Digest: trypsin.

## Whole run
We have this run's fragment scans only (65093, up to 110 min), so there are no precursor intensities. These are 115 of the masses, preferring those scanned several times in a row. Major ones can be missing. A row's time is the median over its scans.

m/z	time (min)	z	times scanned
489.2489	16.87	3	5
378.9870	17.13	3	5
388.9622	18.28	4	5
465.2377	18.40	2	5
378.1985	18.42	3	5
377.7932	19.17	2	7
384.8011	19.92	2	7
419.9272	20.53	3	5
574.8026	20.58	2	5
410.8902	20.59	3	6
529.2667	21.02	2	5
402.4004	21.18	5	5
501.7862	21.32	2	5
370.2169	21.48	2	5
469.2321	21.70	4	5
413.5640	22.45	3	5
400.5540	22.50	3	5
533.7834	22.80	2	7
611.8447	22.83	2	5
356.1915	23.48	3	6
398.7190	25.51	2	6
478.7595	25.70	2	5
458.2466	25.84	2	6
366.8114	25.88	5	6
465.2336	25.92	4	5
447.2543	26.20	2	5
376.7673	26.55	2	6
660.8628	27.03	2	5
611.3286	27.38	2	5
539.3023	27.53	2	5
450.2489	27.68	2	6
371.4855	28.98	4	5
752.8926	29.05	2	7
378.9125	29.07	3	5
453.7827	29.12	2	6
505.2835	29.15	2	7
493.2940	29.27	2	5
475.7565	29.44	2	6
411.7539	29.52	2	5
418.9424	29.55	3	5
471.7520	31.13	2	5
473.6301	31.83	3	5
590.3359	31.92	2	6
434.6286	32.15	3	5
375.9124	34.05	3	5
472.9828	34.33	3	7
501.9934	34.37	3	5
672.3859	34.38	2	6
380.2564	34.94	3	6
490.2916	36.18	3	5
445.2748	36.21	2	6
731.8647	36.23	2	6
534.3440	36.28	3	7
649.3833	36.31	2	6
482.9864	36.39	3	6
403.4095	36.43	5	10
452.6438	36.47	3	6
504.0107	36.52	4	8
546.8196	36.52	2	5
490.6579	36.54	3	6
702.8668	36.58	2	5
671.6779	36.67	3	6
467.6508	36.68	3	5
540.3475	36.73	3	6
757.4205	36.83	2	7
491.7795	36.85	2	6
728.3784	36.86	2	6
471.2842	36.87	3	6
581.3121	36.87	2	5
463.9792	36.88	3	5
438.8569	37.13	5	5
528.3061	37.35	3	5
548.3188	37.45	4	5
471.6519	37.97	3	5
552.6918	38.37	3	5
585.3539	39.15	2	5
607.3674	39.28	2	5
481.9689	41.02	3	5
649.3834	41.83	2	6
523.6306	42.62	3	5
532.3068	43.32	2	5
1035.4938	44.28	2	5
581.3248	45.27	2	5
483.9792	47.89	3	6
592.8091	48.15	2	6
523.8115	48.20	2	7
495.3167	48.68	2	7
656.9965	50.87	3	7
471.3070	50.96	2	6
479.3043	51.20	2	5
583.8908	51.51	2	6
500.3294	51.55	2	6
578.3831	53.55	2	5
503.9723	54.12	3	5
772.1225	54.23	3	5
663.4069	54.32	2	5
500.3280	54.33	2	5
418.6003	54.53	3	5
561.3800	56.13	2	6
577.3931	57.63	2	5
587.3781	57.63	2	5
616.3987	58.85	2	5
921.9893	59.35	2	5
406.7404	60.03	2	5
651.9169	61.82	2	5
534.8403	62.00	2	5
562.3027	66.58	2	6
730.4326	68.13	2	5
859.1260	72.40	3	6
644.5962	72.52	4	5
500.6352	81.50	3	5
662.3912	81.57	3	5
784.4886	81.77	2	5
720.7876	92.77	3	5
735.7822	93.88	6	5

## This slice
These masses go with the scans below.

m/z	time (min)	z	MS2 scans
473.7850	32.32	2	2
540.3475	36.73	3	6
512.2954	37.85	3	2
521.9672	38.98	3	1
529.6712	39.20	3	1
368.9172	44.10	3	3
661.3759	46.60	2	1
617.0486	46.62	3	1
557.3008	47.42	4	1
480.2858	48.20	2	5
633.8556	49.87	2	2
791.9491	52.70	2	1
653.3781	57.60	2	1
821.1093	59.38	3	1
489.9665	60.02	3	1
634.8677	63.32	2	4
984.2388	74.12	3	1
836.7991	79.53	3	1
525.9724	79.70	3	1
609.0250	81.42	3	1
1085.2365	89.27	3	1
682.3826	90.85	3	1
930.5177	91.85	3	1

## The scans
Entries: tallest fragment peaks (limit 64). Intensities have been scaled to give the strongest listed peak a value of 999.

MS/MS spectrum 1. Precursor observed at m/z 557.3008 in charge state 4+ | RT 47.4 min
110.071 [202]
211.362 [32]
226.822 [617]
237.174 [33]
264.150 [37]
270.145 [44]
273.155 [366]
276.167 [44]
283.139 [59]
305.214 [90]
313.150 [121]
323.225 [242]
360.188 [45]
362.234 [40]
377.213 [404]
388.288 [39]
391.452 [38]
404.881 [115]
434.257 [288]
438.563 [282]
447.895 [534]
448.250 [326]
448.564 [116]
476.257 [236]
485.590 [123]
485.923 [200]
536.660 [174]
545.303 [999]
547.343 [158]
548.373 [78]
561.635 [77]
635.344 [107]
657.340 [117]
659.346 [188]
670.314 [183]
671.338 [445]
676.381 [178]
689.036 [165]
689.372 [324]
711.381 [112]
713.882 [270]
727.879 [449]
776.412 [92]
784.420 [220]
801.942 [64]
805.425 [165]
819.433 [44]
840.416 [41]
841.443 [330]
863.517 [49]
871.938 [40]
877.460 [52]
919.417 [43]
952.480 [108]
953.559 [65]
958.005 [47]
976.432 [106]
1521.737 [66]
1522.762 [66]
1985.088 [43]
Ions assigned: 110.071 [imm. H], 264.150 [y5-H2O^2], 270.145 [internal-PAT], 273.155 [y5^2], 276.167 [y2], 283.139 [internal-NPA], 305.214 [tag ion], 360.188 [y3-NH3], 377.213 [y3], 404.881 [b7^3], 434.257 [b1], 447.895 [b8^3], 448.250 [y4], 485.590 [b9^3], 485.923 [b9^3 isotope], 545.303 [y5], 547.343 [b2], 659.346 [y6], 671.338 [b8^2], 676.381 [b3], 711.381 [y12^2], 727.879 [b9^2], 784.420 [b10^2], 805.425 [b4], 841.443 [b11^2]
Sequence: [+304.2071]-ELEEHNRELLNPATTR (99%)

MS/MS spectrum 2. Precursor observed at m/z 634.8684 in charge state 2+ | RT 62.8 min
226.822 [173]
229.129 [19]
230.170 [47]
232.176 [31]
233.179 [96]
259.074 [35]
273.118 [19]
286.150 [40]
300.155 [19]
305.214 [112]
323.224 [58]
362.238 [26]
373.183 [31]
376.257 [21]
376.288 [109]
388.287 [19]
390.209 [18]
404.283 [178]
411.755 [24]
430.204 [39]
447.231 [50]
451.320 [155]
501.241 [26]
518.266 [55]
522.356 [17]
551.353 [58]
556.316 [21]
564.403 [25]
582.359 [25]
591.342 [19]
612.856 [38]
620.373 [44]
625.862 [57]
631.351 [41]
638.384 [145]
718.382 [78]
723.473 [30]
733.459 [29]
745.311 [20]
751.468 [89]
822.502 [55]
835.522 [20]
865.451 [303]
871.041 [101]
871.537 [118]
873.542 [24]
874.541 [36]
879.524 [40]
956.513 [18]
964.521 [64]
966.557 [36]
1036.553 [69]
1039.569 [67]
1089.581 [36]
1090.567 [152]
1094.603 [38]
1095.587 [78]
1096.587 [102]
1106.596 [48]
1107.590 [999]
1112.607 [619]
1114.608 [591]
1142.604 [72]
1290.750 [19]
Ions assigned: 229.129 [y2-NH3], 273.118 [internal-AGSG], 286.150 [y3-NH3], 305.214 [tag ion], 373.183 [y4-NH3], 376.288 [a1], 390.209 [y4], 404.283 [b1], 430.204 [y5-NH3], 447.231 [y5], 501.241 [y6-NH3], 518.266 [y6], 551.353 [b2], 620.373 [b3-H2O], 625.862 [precursor-H2O^2], 631.351 [y7], 638.384 [b3], 718.382 [y8], 723.473 [a4], 733.459 [b4-H2O], 751.468 [b4], 822.502 [b5], 865.451 [y9], 879.524 [b6], 966.557 [b7]
Sequence: [+304.2071]-VFSIAGSGAR (99%)

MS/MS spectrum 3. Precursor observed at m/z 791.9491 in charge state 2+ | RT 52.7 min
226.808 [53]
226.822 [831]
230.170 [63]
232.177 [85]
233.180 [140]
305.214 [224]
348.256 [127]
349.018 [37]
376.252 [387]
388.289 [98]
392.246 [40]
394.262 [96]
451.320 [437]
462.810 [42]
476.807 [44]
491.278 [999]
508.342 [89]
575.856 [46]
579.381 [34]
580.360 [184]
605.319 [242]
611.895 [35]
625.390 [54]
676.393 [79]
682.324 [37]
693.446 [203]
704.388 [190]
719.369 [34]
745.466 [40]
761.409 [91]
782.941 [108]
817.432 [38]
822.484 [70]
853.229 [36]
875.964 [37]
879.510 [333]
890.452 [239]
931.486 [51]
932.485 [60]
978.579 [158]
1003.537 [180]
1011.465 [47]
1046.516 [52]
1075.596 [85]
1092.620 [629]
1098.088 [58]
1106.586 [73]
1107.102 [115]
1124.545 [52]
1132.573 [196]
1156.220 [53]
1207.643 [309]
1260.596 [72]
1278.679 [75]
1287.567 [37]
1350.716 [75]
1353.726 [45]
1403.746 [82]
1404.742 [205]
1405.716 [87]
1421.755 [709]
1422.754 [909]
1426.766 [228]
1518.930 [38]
Ions assigned: 305.214 [tag ion], 348.256 [a1], 376.252 [b1], 451.320 [y1], 491.278 [b2], 580.360 [y2], 693.446 [y3], 782.941 [precursor-H2O^2], 890.452 [b6], 1003.537 [b7], 1075.596 [y7-NH3], 1092.620 [y7], 1132.573 [b8], 1207.643 [y8]
Sequence: [+304.2071]-ADEGVNLEK[+304.2071] (95%)

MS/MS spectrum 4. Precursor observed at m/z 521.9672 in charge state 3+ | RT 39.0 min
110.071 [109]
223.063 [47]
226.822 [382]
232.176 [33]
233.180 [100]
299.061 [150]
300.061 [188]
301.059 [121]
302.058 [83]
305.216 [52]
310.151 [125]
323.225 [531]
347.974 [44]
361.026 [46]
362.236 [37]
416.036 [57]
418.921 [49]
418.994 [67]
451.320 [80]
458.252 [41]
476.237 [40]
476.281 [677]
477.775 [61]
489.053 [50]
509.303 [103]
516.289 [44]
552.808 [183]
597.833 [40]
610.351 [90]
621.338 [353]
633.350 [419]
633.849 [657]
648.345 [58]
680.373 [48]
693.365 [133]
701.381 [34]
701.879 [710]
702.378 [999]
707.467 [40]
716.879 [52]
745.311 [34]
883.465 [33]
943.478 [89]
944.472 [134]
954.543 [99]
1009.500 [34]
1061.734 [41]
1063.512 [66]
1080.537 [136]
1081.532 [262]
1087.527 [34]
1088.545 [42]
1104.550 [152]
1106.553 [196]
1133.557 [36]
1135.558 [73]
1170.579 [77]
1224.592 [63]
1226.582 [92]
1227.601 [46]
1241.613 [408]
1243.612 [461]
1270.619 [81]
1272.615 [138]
Ions assigned: none
Sequence: no reliable match

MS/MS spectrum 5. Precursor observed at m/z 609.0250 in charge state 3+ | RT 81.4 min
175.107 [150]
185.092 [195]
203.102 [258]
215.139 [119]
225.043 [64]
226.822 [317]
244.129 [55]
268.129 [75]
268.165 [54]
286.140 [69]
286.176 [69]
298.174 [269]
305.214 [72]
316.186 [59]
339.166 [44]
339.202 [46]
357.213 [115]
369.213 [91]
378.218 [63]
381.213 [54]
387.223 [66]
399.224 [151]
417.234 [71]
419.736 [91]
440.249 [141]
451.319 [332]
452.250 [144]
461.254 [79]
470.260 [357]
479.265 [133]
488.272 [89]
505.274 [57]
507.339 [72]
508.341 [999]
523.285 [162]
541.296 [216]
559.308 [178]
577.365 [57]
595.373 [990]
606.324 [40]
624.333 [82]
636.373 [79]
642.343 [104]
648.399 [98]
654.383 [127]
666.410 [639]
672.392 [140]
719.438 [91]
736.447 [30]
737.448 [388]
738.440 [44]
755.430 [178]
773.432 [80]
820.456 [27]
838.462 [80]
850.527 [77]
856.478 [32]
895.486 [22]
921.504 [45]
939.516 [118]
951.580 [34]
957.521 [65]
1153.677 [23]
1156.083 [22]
Ions assigned: 175.107 [a2], 185.092 [b2-H2O], 203.102 [b2], 215.139 [internal-TL], 244.129 [internal-TAA], 268.165 [internal-LTA-H2O], 286.176 [internal-LTA], 298.174 [b3-H2O], 305.214 [tag ion], 316.186 [b3], 357.213 [internal-LTAA], 387.223 [internal-TLTA], 399.224 [b4-H2O], 417.234 [b4], 451.319 [y1], 470.260 [b5-H2O], 488.272 [b5], 508.341 [y2], 541.296 [b6-H2O], 559.308 [b6], 577.365 [y3-H2O], 595.373 [y3], 648.399 [y4-H2O], 654.383 [b7-H2O], 666.410 [y4], 672.392 [b7], 719.438 [y5-H2O], 737.448 [y5], 773.432 [b8], 850.527 [y6], 856.478 [b9-H2O], 951.580 [y7], 957.521 [b10-H2O], 1153.677 [y9]
Sequence: TTLTAAITTTLAASGK[+304.2071] (99%)

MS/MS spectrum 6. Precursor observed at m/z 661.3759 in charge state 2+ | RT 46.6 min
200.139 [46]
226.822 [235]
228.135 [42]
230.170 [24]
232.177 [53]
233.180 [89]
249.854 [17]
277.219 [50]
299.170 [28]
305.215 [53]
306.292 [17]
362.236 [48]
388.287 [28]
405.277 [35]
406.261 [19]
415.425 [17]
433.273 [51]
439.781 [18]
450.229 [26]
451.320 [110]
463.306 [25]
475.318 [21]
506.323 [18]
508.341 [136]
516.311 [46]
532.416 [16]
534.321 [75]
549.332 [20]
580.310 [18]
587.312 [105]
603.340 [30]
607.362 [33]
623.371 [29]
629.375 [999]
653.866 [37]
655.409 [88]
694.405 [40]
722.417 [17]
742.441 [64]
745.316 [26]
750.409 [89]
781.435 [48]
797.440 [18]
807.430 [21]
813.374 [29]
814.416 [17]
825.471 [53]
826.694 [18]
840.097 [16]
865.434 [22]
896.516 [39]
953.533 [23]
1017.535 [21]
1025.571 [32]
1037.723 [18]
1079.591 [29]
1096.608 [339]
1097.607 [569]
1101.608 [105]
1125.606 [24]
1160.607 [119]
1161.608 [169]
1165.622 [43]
Ions assigned: 305.215 [tag ion], 362.236 [b1], 405.277 [a2], 433.273 [b2], 451.320 [y1], 508.341 [y2], 516.311 [b3-CH4SO], 580.310 [b3], 603.340 [b4-CH4SO], 629.375 [precursor-CH4SO^2], 655.409 [y3], 742.441 [y4], 750.409 [b5-CH4SO], 807.430 [b6-CH4SO], 814.416 [b5], 896.516 [y6-CH4SO]
Sequence: [+304.2071]-GAM[+15.9949]SFGK[+304.2071] (90%)

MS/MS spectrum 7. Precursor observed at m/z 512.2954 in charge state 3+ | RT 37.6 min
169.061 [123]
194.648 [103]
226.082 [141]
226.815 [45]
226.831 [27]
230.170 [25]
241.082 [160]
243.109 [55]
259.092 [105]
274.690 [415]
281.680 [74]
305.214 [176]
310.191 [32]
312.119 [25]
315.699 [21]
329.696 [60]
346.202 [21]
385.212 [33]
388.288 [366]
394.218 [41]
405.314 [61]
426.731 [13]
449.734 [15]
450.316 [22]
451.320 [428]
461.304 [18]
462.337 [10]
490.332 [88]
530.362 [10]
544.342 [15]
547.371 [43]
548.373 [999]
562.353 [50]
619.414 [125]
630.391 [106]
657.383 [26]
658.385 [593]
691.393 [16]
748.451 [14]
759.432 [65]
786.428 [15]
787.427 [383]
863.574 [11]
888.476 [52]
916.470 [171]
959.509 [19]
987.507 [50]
Ions assigned: 274.690 [y2^2], 305.214 [tag ion], 451.320 [y1], 530.362 [y2-H2O], 548.373 [y2], 619.414 [y3], 748.451 [y4], 759.432 [a5], 787.427 [b5], 888.476 [a6], 916.470 [b6], 959.509 [a7], 987.507 [b7]
Sequence: [+304.2071]-NP[+15.9949]ASPEAPK[+304.2071] (20%); or [+304.2071]-NPASP[+15.9949]EAPK[+304.2071] (20%)
Same sequence; the site is what is uncertain.

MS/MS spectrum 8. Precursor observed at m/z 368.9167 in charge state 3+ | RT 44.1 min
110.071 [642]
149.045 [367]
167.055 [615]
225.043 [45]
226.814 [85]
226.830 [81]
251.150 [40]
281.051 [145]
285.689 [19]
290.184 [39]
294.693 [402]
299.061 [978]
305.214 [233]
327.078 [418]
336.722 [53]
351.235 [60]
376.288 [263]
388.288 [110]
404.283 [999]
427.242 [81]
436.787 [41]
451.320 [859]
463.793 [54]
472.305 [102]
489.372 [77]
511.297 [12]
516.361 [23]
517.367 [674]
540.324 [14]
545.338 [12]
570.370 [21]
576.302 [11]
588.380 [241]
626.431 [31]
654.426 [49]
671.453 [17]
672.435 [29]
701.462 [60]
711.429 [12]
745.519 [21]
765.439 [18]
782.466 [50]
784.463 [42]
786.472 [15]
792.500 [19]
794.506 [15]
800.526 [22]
Ions assigned: none
Sequence: unassigned

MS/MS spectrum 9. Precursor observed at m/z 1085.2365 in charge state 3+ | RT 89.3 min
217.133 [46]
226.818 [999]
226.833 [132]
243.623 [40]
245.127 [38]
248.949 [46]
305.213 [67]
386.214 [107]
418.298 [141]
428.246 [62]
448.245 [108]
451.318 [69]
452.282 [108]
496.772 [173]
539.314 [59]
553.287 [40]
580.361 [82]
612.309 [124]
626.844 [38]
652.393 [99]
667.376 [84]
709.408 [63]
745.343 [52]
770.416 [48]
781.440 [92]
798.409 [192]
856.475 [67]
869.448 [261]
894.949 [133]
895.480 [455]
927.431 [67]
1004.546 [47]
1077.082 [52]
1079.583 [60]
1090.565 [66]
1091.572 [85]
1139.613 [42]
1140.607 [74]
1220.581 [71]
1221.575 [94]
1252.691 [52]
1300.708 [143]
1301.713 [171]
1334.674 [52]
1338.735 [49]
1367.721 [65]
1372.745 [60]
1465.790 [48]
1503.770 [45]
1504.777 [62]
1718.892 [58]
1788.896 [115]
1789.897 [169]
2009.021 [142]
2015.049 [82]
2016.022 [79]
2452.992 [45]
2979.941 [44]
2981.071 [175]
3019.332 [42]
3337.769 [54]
Ions assigned: 305.213 [tag ion], 386.214 [y4], 418.298 [b1], 612.309 [y6], 652.393 [b3], 781.440 [b4], 894.949 [y17^2], 895.480 [b5], 927.431 [y8], 1139.613 [b7], 1220.581 [y11], 1221.575 [y11 isotope], 1252.691 [b8], 1465.790 [b11], 1503.770 [y14], 1504.777 [y14 isotope], 1788.896 [y17], 1789.897 [y17 isotope]
Sequence: [+304.2071]-IYAENPFLGGVPSTGLLGHVEWPEGPGR (90%)
Apparently also in the isolation window: [+304.2071]-FSQMAPISFFEEK[+304.2071] (2+), giving 451.318 [y1], 539.314 [b2], 580.361 [y2], 667.376 [b3], 709.408 [y3], 798.409 [b4], 856.475 [y4], 869.448 [b5], 1079.583 [b7], 1090.565 [y6], 1300.708 [y8]

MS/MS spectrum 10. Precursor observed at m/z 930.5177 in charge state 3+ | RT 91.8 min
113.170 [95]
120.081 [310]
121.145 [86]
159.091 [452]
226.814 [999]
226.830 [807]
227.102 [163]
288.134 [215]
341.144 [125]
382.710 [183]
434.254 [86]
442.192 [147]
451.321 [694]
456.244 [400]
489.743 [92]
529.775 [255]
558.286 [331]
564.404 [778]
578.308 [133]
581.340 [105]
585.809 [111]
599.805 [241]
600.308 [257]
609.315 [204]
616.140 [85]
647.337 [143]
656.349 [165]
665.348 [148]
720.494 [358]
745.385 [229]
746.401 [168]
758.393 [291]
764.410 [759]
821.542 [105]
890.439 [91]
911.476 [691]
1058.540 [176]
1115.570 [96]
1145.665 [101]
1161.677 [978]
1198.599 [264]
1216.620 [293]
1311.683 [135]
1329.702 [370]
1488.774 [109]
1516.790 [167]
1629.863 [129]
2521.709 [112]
Ions assigned: 120.081 [imm. F], 159.091 [imm. W], 227.102 [internal-PE], 341.144 [internal-PEN], 434.254 [b1], 442.192 [internal-PENT], 451.321 [y1], 564.404 [y2], 578.308 [b3], 581.340 [y8^2], 647.337 [b4-H2O], 665.348 [b4], 720.494 [y4], 746.401 [b5-H2O], 764.410 [b5], 821.542 [y5], 911.476 [b6], 1058.540 [b7], 1115.570 [b8], 1161.677 [y8], 1198.599 [b9-H2O], 1216.620 [b9], 1311.683 [b10-H2O], 1329.702 [b10]
Sequence: [+304.2071]-EGSSVFFGTLWIPENTGVIK[+304.2071] (99%)

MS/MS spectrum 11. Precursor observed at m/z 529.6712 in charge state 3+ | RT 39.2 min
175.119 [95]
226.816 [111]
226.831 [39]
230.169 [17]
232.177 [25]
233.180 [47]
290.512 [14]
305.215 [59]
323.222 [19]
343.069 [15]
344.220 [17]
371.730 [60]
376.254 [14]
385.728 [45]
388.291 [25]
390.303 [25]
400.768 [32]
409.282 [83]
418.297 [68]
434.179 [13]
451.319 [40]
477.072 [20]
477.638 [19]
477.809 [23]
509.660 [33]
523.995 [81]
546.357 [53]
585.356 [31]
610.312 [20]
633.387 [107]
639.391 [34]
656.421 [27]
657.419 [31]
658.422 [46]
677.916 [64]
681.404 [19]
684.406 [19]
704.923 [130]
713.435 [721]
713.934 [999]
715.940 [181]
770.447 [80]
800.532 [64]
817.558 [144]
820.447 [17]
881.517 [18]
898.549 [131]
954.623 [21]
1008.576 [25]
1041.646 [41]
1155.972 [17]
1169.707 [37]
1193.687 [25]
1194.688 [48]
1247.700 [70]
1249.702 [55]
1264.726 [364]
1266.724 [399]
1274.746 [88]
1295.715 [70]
Ions assigned: 175.119 [y1], 305.215 [tag ion], 385.728 [b4^2], 390.303 [a1], 400.768 [y4-NH3^2], 409.282 [y4^2], 418.297 [b1], 477.809 [y5^2], 523.995 [precursor-NH3^3], 546.357 [b2], 585.356 [y7^2], 633.387 [b3], 770.447 [b4], 800.532 [y4-NH3], 817.558 [y4], 954.623 [y5], 1041.646 [y6], 1169.707 [y7]
Sequence: [+304.2071]-LQSHPLK[+304.2071]R (99%)

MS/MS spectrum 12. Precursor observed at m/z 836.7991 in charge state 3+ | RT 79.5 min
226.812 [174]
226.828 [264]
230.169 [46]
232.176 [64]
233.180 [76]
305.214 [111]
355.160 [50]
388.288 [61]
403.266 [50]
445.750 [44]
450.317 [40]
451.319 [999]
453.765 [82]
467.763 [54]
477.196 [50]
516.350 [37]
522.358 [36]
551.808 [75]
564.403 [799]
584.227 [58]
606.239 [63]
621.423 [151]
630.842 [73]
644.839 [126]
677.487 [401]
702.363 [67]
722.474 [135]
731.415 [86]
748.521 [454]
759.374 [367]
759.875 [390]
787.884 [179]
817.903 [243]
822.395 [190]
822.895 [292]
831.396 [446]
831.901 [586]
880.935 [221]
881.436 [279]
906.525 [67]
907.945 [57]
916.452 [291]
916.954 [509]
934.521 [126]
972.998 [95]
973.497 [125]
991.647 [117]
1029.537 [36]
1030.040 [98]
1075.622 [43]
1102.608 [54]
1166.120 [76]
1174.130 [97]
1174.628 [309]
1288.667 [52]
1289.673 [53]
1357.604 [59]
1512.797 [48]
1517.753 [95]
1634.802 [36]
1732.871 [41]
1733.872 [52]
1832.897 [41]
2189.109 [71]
Ions assigned: 305.214 [tag ion], 355.160 [internal-PAGE], 451.319 [y1], 467.763 [b4^2], 551.808 [b6^2], 564.403 [y2], 584.227 [internal-PAGEND], 644.839 [b8^2], 677.487 [y3], 731.415 [b3-NH3], 748.521 [y4], 759.374 [b10^2], 759.875 [b10^2 isotope], 787.884 [b11^2], 822.395 [b12-H2O^2], 822.895 [b12-NH3^2], 831.396 [b12^2], 831.901 [b12^2 isotope], 880.935 [b13^2], 881.436 [b13^2 isotope], 906.525 [a4], 907.945 [b14-NH3^2], 916.452 [b14^2], 916.954 [b14^2 isotope], 934.521 [b4], 972.998 [b15^2], 973.497 [b15^2 isotope], 991.647 [y7], 1029.537 [b16^2], 1102.608 [b6], 1288.667 [b8], 1289.673 [b8 isotope], 1517.753 [b10]
Sequence: [+304.2071]-RWTWPAGENDGSVALLK[+304.2071] (99%)

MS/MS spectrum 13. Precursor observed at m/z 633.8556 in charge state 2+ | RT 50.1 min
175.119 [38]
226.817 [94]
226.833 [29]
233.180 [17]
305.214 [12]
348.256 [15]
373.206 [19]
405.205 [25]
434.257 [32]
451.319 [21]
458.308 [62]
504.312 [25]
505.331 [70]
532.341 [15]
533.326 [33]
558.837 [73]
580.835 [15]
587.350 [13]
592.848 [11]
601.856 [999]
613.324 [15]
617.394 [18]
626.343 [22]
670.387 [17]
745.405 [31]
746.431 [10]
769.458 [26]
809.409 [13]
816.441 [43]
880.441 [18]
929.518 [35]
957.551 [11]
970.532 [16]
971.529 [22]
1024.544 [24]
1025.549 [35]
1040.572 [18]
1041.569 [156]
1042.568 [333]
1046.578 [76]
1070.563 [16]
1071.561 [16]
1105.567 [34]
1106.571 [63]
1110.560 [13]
Ions assigned: 175.119 [y1], 305.214 [tag ion], 434.257 [b1], 458.308 [y4], 505.331 [a2], 533.326 [b2], 587.350 [y5], 601.856 [precursor-CH4SO^2], 670.387 [y6-CH4SO], 745.405 [b4-CH4SO], 769.458 [y7-CH4SO], 809.409 [b4], 816.441 [b5-CH4SO], 880.441 [b5]
Sequence: [+304.2071]-EVM[+15.9949]EALVR (90%)

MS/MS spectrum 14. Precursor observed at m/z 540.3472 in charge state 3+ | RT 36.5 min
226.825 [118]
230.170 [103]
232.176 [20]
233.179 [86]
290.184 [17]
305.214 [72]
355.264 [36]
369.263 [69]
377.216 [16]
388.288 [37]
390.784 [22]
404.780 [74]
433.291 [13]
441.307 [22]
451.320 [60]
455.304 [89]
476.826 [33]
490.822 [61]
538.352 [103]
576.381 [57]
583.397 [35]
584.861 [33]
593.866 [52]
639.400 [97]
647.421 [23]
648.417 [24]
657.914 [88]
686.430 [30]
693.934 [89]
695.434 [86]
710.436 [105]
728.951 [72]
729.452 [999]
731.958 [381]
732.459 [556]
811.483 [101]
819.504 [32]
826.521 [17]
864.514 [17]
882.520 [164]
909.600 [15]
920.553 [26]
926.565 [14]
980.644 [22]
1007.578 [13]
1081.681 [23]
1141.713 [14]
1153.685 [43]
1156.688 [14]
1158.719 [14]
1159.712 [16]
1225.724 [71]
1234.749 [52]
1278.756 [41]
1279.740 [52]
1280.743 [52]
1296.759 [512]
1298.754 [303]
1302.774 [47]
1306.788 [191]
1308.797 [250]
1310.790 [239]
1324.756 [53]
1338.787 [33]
Ions assigned: 305.214 [tag ion], 369.263 [b1^2], 404.780 [b2^2], 451.320 [y1], 455.304 [b3^2], 490.822 [b4^2], 538.352 [y2], 584.861 [b6^2], 639.400 [y3], 710.436 [y4], 811.483 [y5], 864.514 [y6-H2O], 882.520 [y6], 909.600 [b3], 980.644 [b4], 1081.681 [b5]
Sequence: [+304.2071]-K[+304.2071]ATATSK[+304.2071] (99%)

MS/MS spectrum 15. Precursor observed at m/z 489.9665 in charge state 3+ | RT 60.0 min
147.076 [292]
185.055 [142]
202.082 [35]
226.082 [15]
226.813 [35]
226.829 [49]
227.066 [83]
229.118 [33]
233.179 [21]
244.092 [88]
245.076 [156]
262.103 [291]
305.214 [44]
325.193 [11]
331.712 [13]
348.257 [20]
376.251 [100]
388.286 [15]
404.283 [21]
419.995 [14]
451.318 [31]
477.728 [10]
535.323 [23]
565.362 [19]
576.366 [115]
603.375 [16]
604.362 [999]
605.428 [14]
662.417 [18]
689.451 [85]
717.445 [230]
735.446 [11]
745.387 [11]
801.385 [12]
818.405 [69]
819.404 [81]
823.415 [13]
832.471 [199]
Ions assigned: 305.214 [tag ion], 331.712 [y3^2], 404.283 [b1], 451.318 [y1], 535.323 [b2], 565.362 [y2], 662.417 [y3], 735.446 [b4]
Sequence: [+304.2071]-VMISAPNK[+304.2071] (85%)

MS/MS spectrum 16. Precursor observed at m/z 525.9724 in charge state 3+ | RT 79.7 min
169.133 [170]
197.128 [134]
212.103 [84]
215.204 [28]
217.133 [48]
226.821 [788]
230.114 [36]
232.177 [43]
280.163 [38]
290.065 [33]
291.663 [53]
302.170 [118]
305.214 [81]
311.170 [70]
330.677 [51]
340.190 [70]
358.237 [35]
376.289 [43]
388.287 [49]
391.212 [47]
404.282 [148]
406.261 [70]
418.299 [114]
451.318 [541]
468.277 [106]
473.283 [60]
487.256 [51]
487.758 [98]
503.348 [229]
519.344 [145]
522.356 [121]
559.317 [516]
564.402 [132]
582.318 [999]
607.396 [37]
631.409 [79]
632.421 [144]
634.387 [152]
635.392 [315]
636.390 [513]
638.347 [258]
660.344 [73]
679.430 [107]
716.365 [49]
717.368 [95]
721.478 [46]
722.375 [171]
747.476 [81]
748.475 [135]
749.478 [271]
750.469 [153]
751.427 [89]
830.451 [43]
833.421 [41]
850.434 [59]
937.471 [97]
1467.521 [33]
Ions assigned: 305.214 [tag ion], 451.318 [y1], 468.277 [b1], 564.402 [y2], 582.318 [b2], 679.430 [y3], 750.469 [y4]
Sequence: [+304.2071]-YNPFADLK[+304.2071] (99%)

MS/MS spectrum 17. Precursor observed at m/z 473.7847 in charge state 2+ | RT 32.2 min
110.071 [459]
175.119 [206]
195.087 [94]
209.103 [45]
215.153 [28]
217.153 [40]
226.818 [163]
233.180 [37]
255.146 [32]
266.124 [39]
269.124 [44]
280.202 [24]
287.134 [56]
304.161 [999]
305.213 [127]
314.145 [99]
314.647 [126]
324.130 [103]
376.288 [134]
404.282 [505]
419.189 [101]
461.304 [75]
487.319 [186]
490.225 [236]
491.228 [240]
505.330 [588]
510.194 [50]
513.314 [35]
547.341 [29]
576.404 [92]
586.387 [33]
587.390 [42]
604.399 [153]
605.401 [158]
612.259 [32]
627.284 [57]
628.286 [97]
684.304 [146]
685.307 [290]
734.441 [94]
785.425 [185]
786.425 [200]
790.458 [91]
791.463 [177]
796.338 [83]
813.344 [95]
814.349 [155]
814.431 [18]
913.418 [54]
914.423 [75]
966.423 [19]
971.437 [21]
Ions assigned: none
Sequence: not identified
Several fragments fit a peptide of similar m/z: [+304.2071]-VTVEGHADER (3+), giving 175.119 [y1], 304.161 [y2], 419.189 [y3], 490.225 [y4], 505.330 [b2], 604.399 [b3], 627.284 [y5], 684.304 [y6], 790.458 [b5], 813.344 [y7]

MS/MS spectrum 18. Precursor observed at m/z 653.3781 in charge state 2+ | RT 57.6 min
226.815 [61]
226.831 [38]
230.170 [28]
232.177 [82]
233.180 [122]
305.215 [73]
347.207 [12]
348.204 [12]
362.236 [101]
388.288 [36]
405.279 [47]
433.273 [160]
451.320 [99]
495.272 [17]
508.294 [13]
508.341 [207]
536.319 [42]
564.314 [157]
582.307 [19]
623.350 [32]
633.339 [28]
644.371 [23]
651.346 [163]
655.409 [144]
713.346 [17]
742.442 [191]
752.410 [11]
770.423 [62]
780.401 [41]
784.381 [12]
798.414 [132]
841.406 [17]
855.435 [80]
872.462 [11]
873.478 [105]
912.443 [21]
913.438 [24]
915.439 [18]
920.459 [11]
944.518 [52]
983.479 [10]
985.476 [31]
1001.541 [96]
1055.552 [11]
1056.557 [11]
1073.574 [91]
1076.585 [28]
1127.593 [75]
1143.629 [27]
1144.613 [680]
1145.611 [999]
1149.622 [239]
Relative to scan 6, the neutral mass is about 16.00 Da lighter. Shared peaks include scan 6's b1, b2, y1, y2, y3 and y4. Shifted by that mass: that scan's b3 to 564.314, b5 to 798.414.
Ions assigned: 305.215 [tag ion], 362.236 [b1], 405.279 [a2], 433.273 [b2], 451.320 [y1], 508.341 [y2], 536.319 [a3], 564.314 [b3], 623.350 [a4], 633.339 [b4-H2O], 644.371 [precursor-H2O^2], 651.346 [b4], 655.409 [y3], 742.442 [y4], 770.423 [a5], 780.401 [b5-H2O], 798.414 [b5], 855.435 [b6], 873.478 [y5], 944.518 [y6]
Sequence: [+304.2071]-GAMSFGK[+304.2071] (99%)

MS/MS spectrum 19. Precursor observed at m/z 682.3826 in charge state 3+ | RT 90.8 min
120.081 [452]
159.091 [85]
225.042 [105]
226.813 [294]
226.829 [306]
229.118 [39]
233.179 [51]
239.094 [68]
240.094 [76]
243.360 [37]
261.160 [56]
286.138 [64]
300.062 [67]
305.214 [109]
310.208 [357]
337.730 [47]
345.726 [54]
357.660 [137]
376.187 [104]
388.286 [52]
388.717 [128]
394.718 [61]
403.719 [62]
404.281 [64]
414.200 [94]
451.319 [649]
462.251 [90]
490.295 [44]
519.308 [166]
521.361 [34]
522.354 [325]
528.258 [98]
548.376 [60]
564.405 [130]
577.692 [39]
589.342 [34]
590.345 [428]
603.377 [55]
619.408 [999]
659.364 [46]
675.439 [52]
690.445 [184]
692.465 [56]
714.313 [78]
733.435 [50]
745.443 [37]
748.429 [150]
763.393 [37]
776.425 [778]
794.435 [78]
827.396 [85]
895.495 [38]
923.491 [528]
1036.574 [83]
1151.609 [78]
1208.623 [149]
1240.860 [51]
Ions assigned: 120.081 [imm. F], 159.091 [imm. W], 229.118 [internal-LD], 261.160 [internal-FL], 286.138 [internal-LDG], 305.214 [tag ion], 310.208 [y3^2], 345.726 [y4^2], 376.187 [internal-FLD], 404.281 [b1], 451.319 [y1], 519.308 [b2], 522.354 [y2], 590.345 [b3], 619.408 [y3], 690.445 [y4], 748.429 [a4], 776.425 [b4], 895.495 [a5], 923.491 [b5], 1036.574 [b6], 1151.609 [b7], 1208.623 [b8]
Sequence: [+304.2071]-VDAWFLDGFAPAK[+304.2071] (99%)

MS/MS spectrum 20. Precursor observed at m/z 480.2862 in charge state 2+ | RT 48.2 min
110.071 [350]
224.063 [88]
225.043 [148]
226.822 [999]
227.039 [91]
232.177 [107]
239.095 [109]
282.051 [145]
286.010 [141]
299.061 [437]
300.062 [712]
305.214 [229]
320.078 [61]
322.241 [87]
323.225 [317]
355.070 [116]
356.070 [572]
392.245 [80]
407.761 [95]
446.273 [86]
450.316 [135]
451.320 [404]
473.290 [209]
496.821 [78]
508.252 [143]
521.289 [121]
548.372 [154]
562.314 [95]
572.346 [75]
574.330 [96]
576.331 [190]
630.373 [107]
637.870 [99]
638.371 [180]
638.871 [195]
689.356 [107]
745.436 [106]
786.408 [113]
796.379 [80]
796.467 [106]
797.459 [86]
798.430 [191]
Ions assigned: none
Sequence: unknown

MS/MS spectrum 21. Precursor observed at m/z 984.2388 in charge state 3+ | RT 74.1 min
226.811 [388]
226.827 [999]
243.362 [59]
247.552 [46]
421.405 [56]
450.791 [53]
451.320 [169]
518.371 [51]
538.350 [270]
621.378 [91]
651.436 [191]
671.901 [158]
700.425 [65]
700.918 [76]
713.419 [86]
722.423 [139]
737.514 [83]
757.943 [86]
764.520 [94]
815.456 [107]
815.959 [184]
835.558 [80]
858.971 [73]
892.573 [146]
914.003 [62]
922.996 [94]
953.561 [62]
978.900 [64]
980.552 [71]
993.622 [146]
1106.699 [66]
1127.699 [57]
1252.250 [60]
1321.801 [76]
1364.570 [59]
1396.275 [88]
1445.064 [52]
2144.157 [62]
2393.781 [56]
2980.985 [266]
Ions assigned: 450.791 [b2^2], 451.320 [y1], 538.350 [y2], 621.378 [b5^2], 651.436 [y3], 671.901 [b6^2], 713.419 [b7-H2O^2], 722.423 [b7^2], 737.514 [b1], 757.943 [b8^2], 764.520 [y4], 815.456 [b9^2], 815.959 [b9^2 isotope], 835.558 [y5], 858.971 [b10^2], 892.573 [y6], 914.003 [b11-H2O^2], 922.996 [b11^2], 993.622 [y7], 1106.699 [y8], 1127.699 [b4], 1321.801 [y10]
Sequence: [+304.2071]-K[+304.2071]YNLNTTAN[+0.9840]SQLTGALLSK[+304.2071] (99%)

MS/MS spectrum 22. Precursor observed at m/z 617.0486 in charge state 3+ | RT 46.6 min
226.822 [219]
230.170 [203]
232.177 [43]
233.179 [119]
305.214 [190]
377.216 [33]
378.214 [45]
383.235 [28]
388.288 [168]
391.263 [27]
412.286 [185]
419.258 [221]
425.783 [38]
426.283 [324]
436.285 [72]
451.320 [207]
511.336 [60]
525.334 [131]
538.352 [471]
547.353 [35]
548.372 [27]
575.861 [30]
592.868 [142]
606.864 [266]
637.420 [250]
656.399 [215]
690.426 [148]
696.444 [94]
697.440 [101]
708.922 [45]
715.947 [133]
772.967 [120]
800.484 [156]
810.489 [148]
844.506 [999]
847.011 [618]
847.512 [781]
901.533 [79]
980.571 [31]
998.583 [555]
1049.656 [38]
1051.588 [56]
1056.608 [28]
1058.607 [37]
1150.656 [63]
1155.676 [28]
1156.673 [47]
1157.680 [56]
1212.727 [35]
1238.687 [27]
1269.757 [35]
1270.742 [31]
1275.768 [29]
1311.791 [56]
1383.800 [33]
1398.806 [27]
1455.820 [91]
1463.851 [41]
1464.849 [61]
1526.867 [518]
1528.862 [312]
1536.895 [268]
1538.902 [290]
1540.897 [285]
Ions assigned: 305.214 [tag ion], 391.263 [a1], 419.258 [b1], 426.283 [b2^2], 451.320 [y1], 525.334 [b4^2], 538.352 [y2], 606.864 [b5^2], 637.420 [y3], 656.399 [b6^2], 715.947 [y7^2], 800.484 [y4], 901.533 [y5], 980.571 [y6-H2O], 998.583 [y6], 1049.656 [b4], 1212.727 [b5], 1311.791 [b6]
Sequence: [+304.2071]-NK[+304.2071]PTYVSK[+304.2071] (99%)

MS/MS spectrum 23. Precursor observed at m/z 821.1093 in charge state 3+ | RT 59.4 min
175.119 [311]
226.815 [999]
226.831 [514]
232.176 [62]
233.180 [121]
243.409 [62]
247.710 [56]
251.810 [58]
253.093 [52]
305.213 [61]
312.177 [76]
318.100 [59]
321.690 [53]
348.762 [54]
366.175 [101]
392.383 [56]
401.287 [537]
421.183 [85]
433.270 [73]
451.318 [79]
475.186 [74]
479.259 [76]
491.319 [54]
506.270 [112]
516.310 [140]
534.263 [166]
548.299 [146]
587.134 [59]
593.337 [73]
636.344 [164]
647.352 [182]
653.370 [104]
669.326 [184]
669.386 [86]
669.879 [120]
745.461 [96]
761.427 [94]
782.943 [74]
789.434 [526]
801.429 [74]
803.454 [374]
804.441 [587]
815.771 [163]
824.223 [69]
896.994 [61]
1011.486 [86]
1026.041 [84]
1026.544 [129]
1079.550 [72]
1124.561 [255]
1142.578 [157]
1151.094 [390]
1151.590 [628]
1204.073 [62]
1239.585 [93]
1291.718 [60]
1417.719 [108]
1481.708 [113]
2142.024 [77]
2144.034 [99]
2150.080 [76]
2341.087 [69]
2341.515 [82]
Ions assigned: 175.119 [y1], 305.213 [tag ion], 312.177 [y2], 433.270 [b1], 548.299 [b2], 669.326 [y5], 669.386 [b6^2], 782.943 [b8^2], 896.994 [b10^2], 1011.486 [y8], 1026.041 [b12^2], 1026.544 [b12^2 isotope], 1124.561 [y9], 1239.585 [y10]
Sequence: [+304.2071]-QDEK[+304.2071]LDINIDEEVHR (99%)

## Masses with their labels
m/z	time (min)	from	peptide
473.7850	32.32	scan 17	unknown
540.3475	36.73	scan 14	[+304.2071]-K[+304.2071]ATATSK[+304.2071]
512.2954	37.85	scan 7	[+304.2071]-NP[+15.9949]ASPEAPK[+304.2071] (only a guess)
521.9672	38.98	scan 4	unknown
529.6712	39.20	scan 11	[+304.2071]-LQSHPLK[+304.2071]R
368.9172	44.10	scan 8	unknown
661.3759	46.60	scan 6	[+304.2071]-GAM[+15.9949]SFGK[+304.2071]
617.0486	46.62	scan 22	[+304.2071]-NK[+304.2071]PTYVSK[+304.2071]
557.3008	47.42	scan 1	[+304.2071]-ELEEHNRELLNPATTR
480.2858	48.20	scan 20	unknown
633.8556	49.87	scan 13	[+304.2071]-EVM[+15.9949]EALVR
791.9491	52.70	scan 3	[+304.2071]-ADEGVNLEK[+304.2071]
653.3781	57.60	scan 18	[+304.2071]-GAMSFGK[+304.2071]
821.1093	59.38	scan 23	[+304.2071]-QDEK[+304.2071]LDINIDEEVHR
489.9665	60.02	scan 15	[+304.2071]-VMISAPNK[+304.2071]
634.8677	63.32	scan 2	[+304.2071]-VFSIAGSGAR
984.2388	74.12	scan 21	[+304.2071]-K[+304.2071]YNLNTTAN[+0.9840]SQLTGALLSK[+304.2071]
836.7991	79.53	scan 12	[+304.2071]-RWTWPAGENDGSVALLK[+304.2071]
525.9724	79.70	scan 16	[+304.2071]-YNPFADLK[+304.2071]
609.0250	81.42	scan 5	TTLTAAITTTLAASGK[+304.2071]
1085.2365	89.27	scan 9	[+304.2071]-IYAENPFLGGVPSTGLLGHVEWPEGPGR
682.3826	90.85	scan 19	[+304.2071]-VDAWFLDGFAPAK[+304.2071]
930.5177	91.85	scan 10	[+304.2071]-EGSSVFFGTLWIPENTGVIK[+304.2071]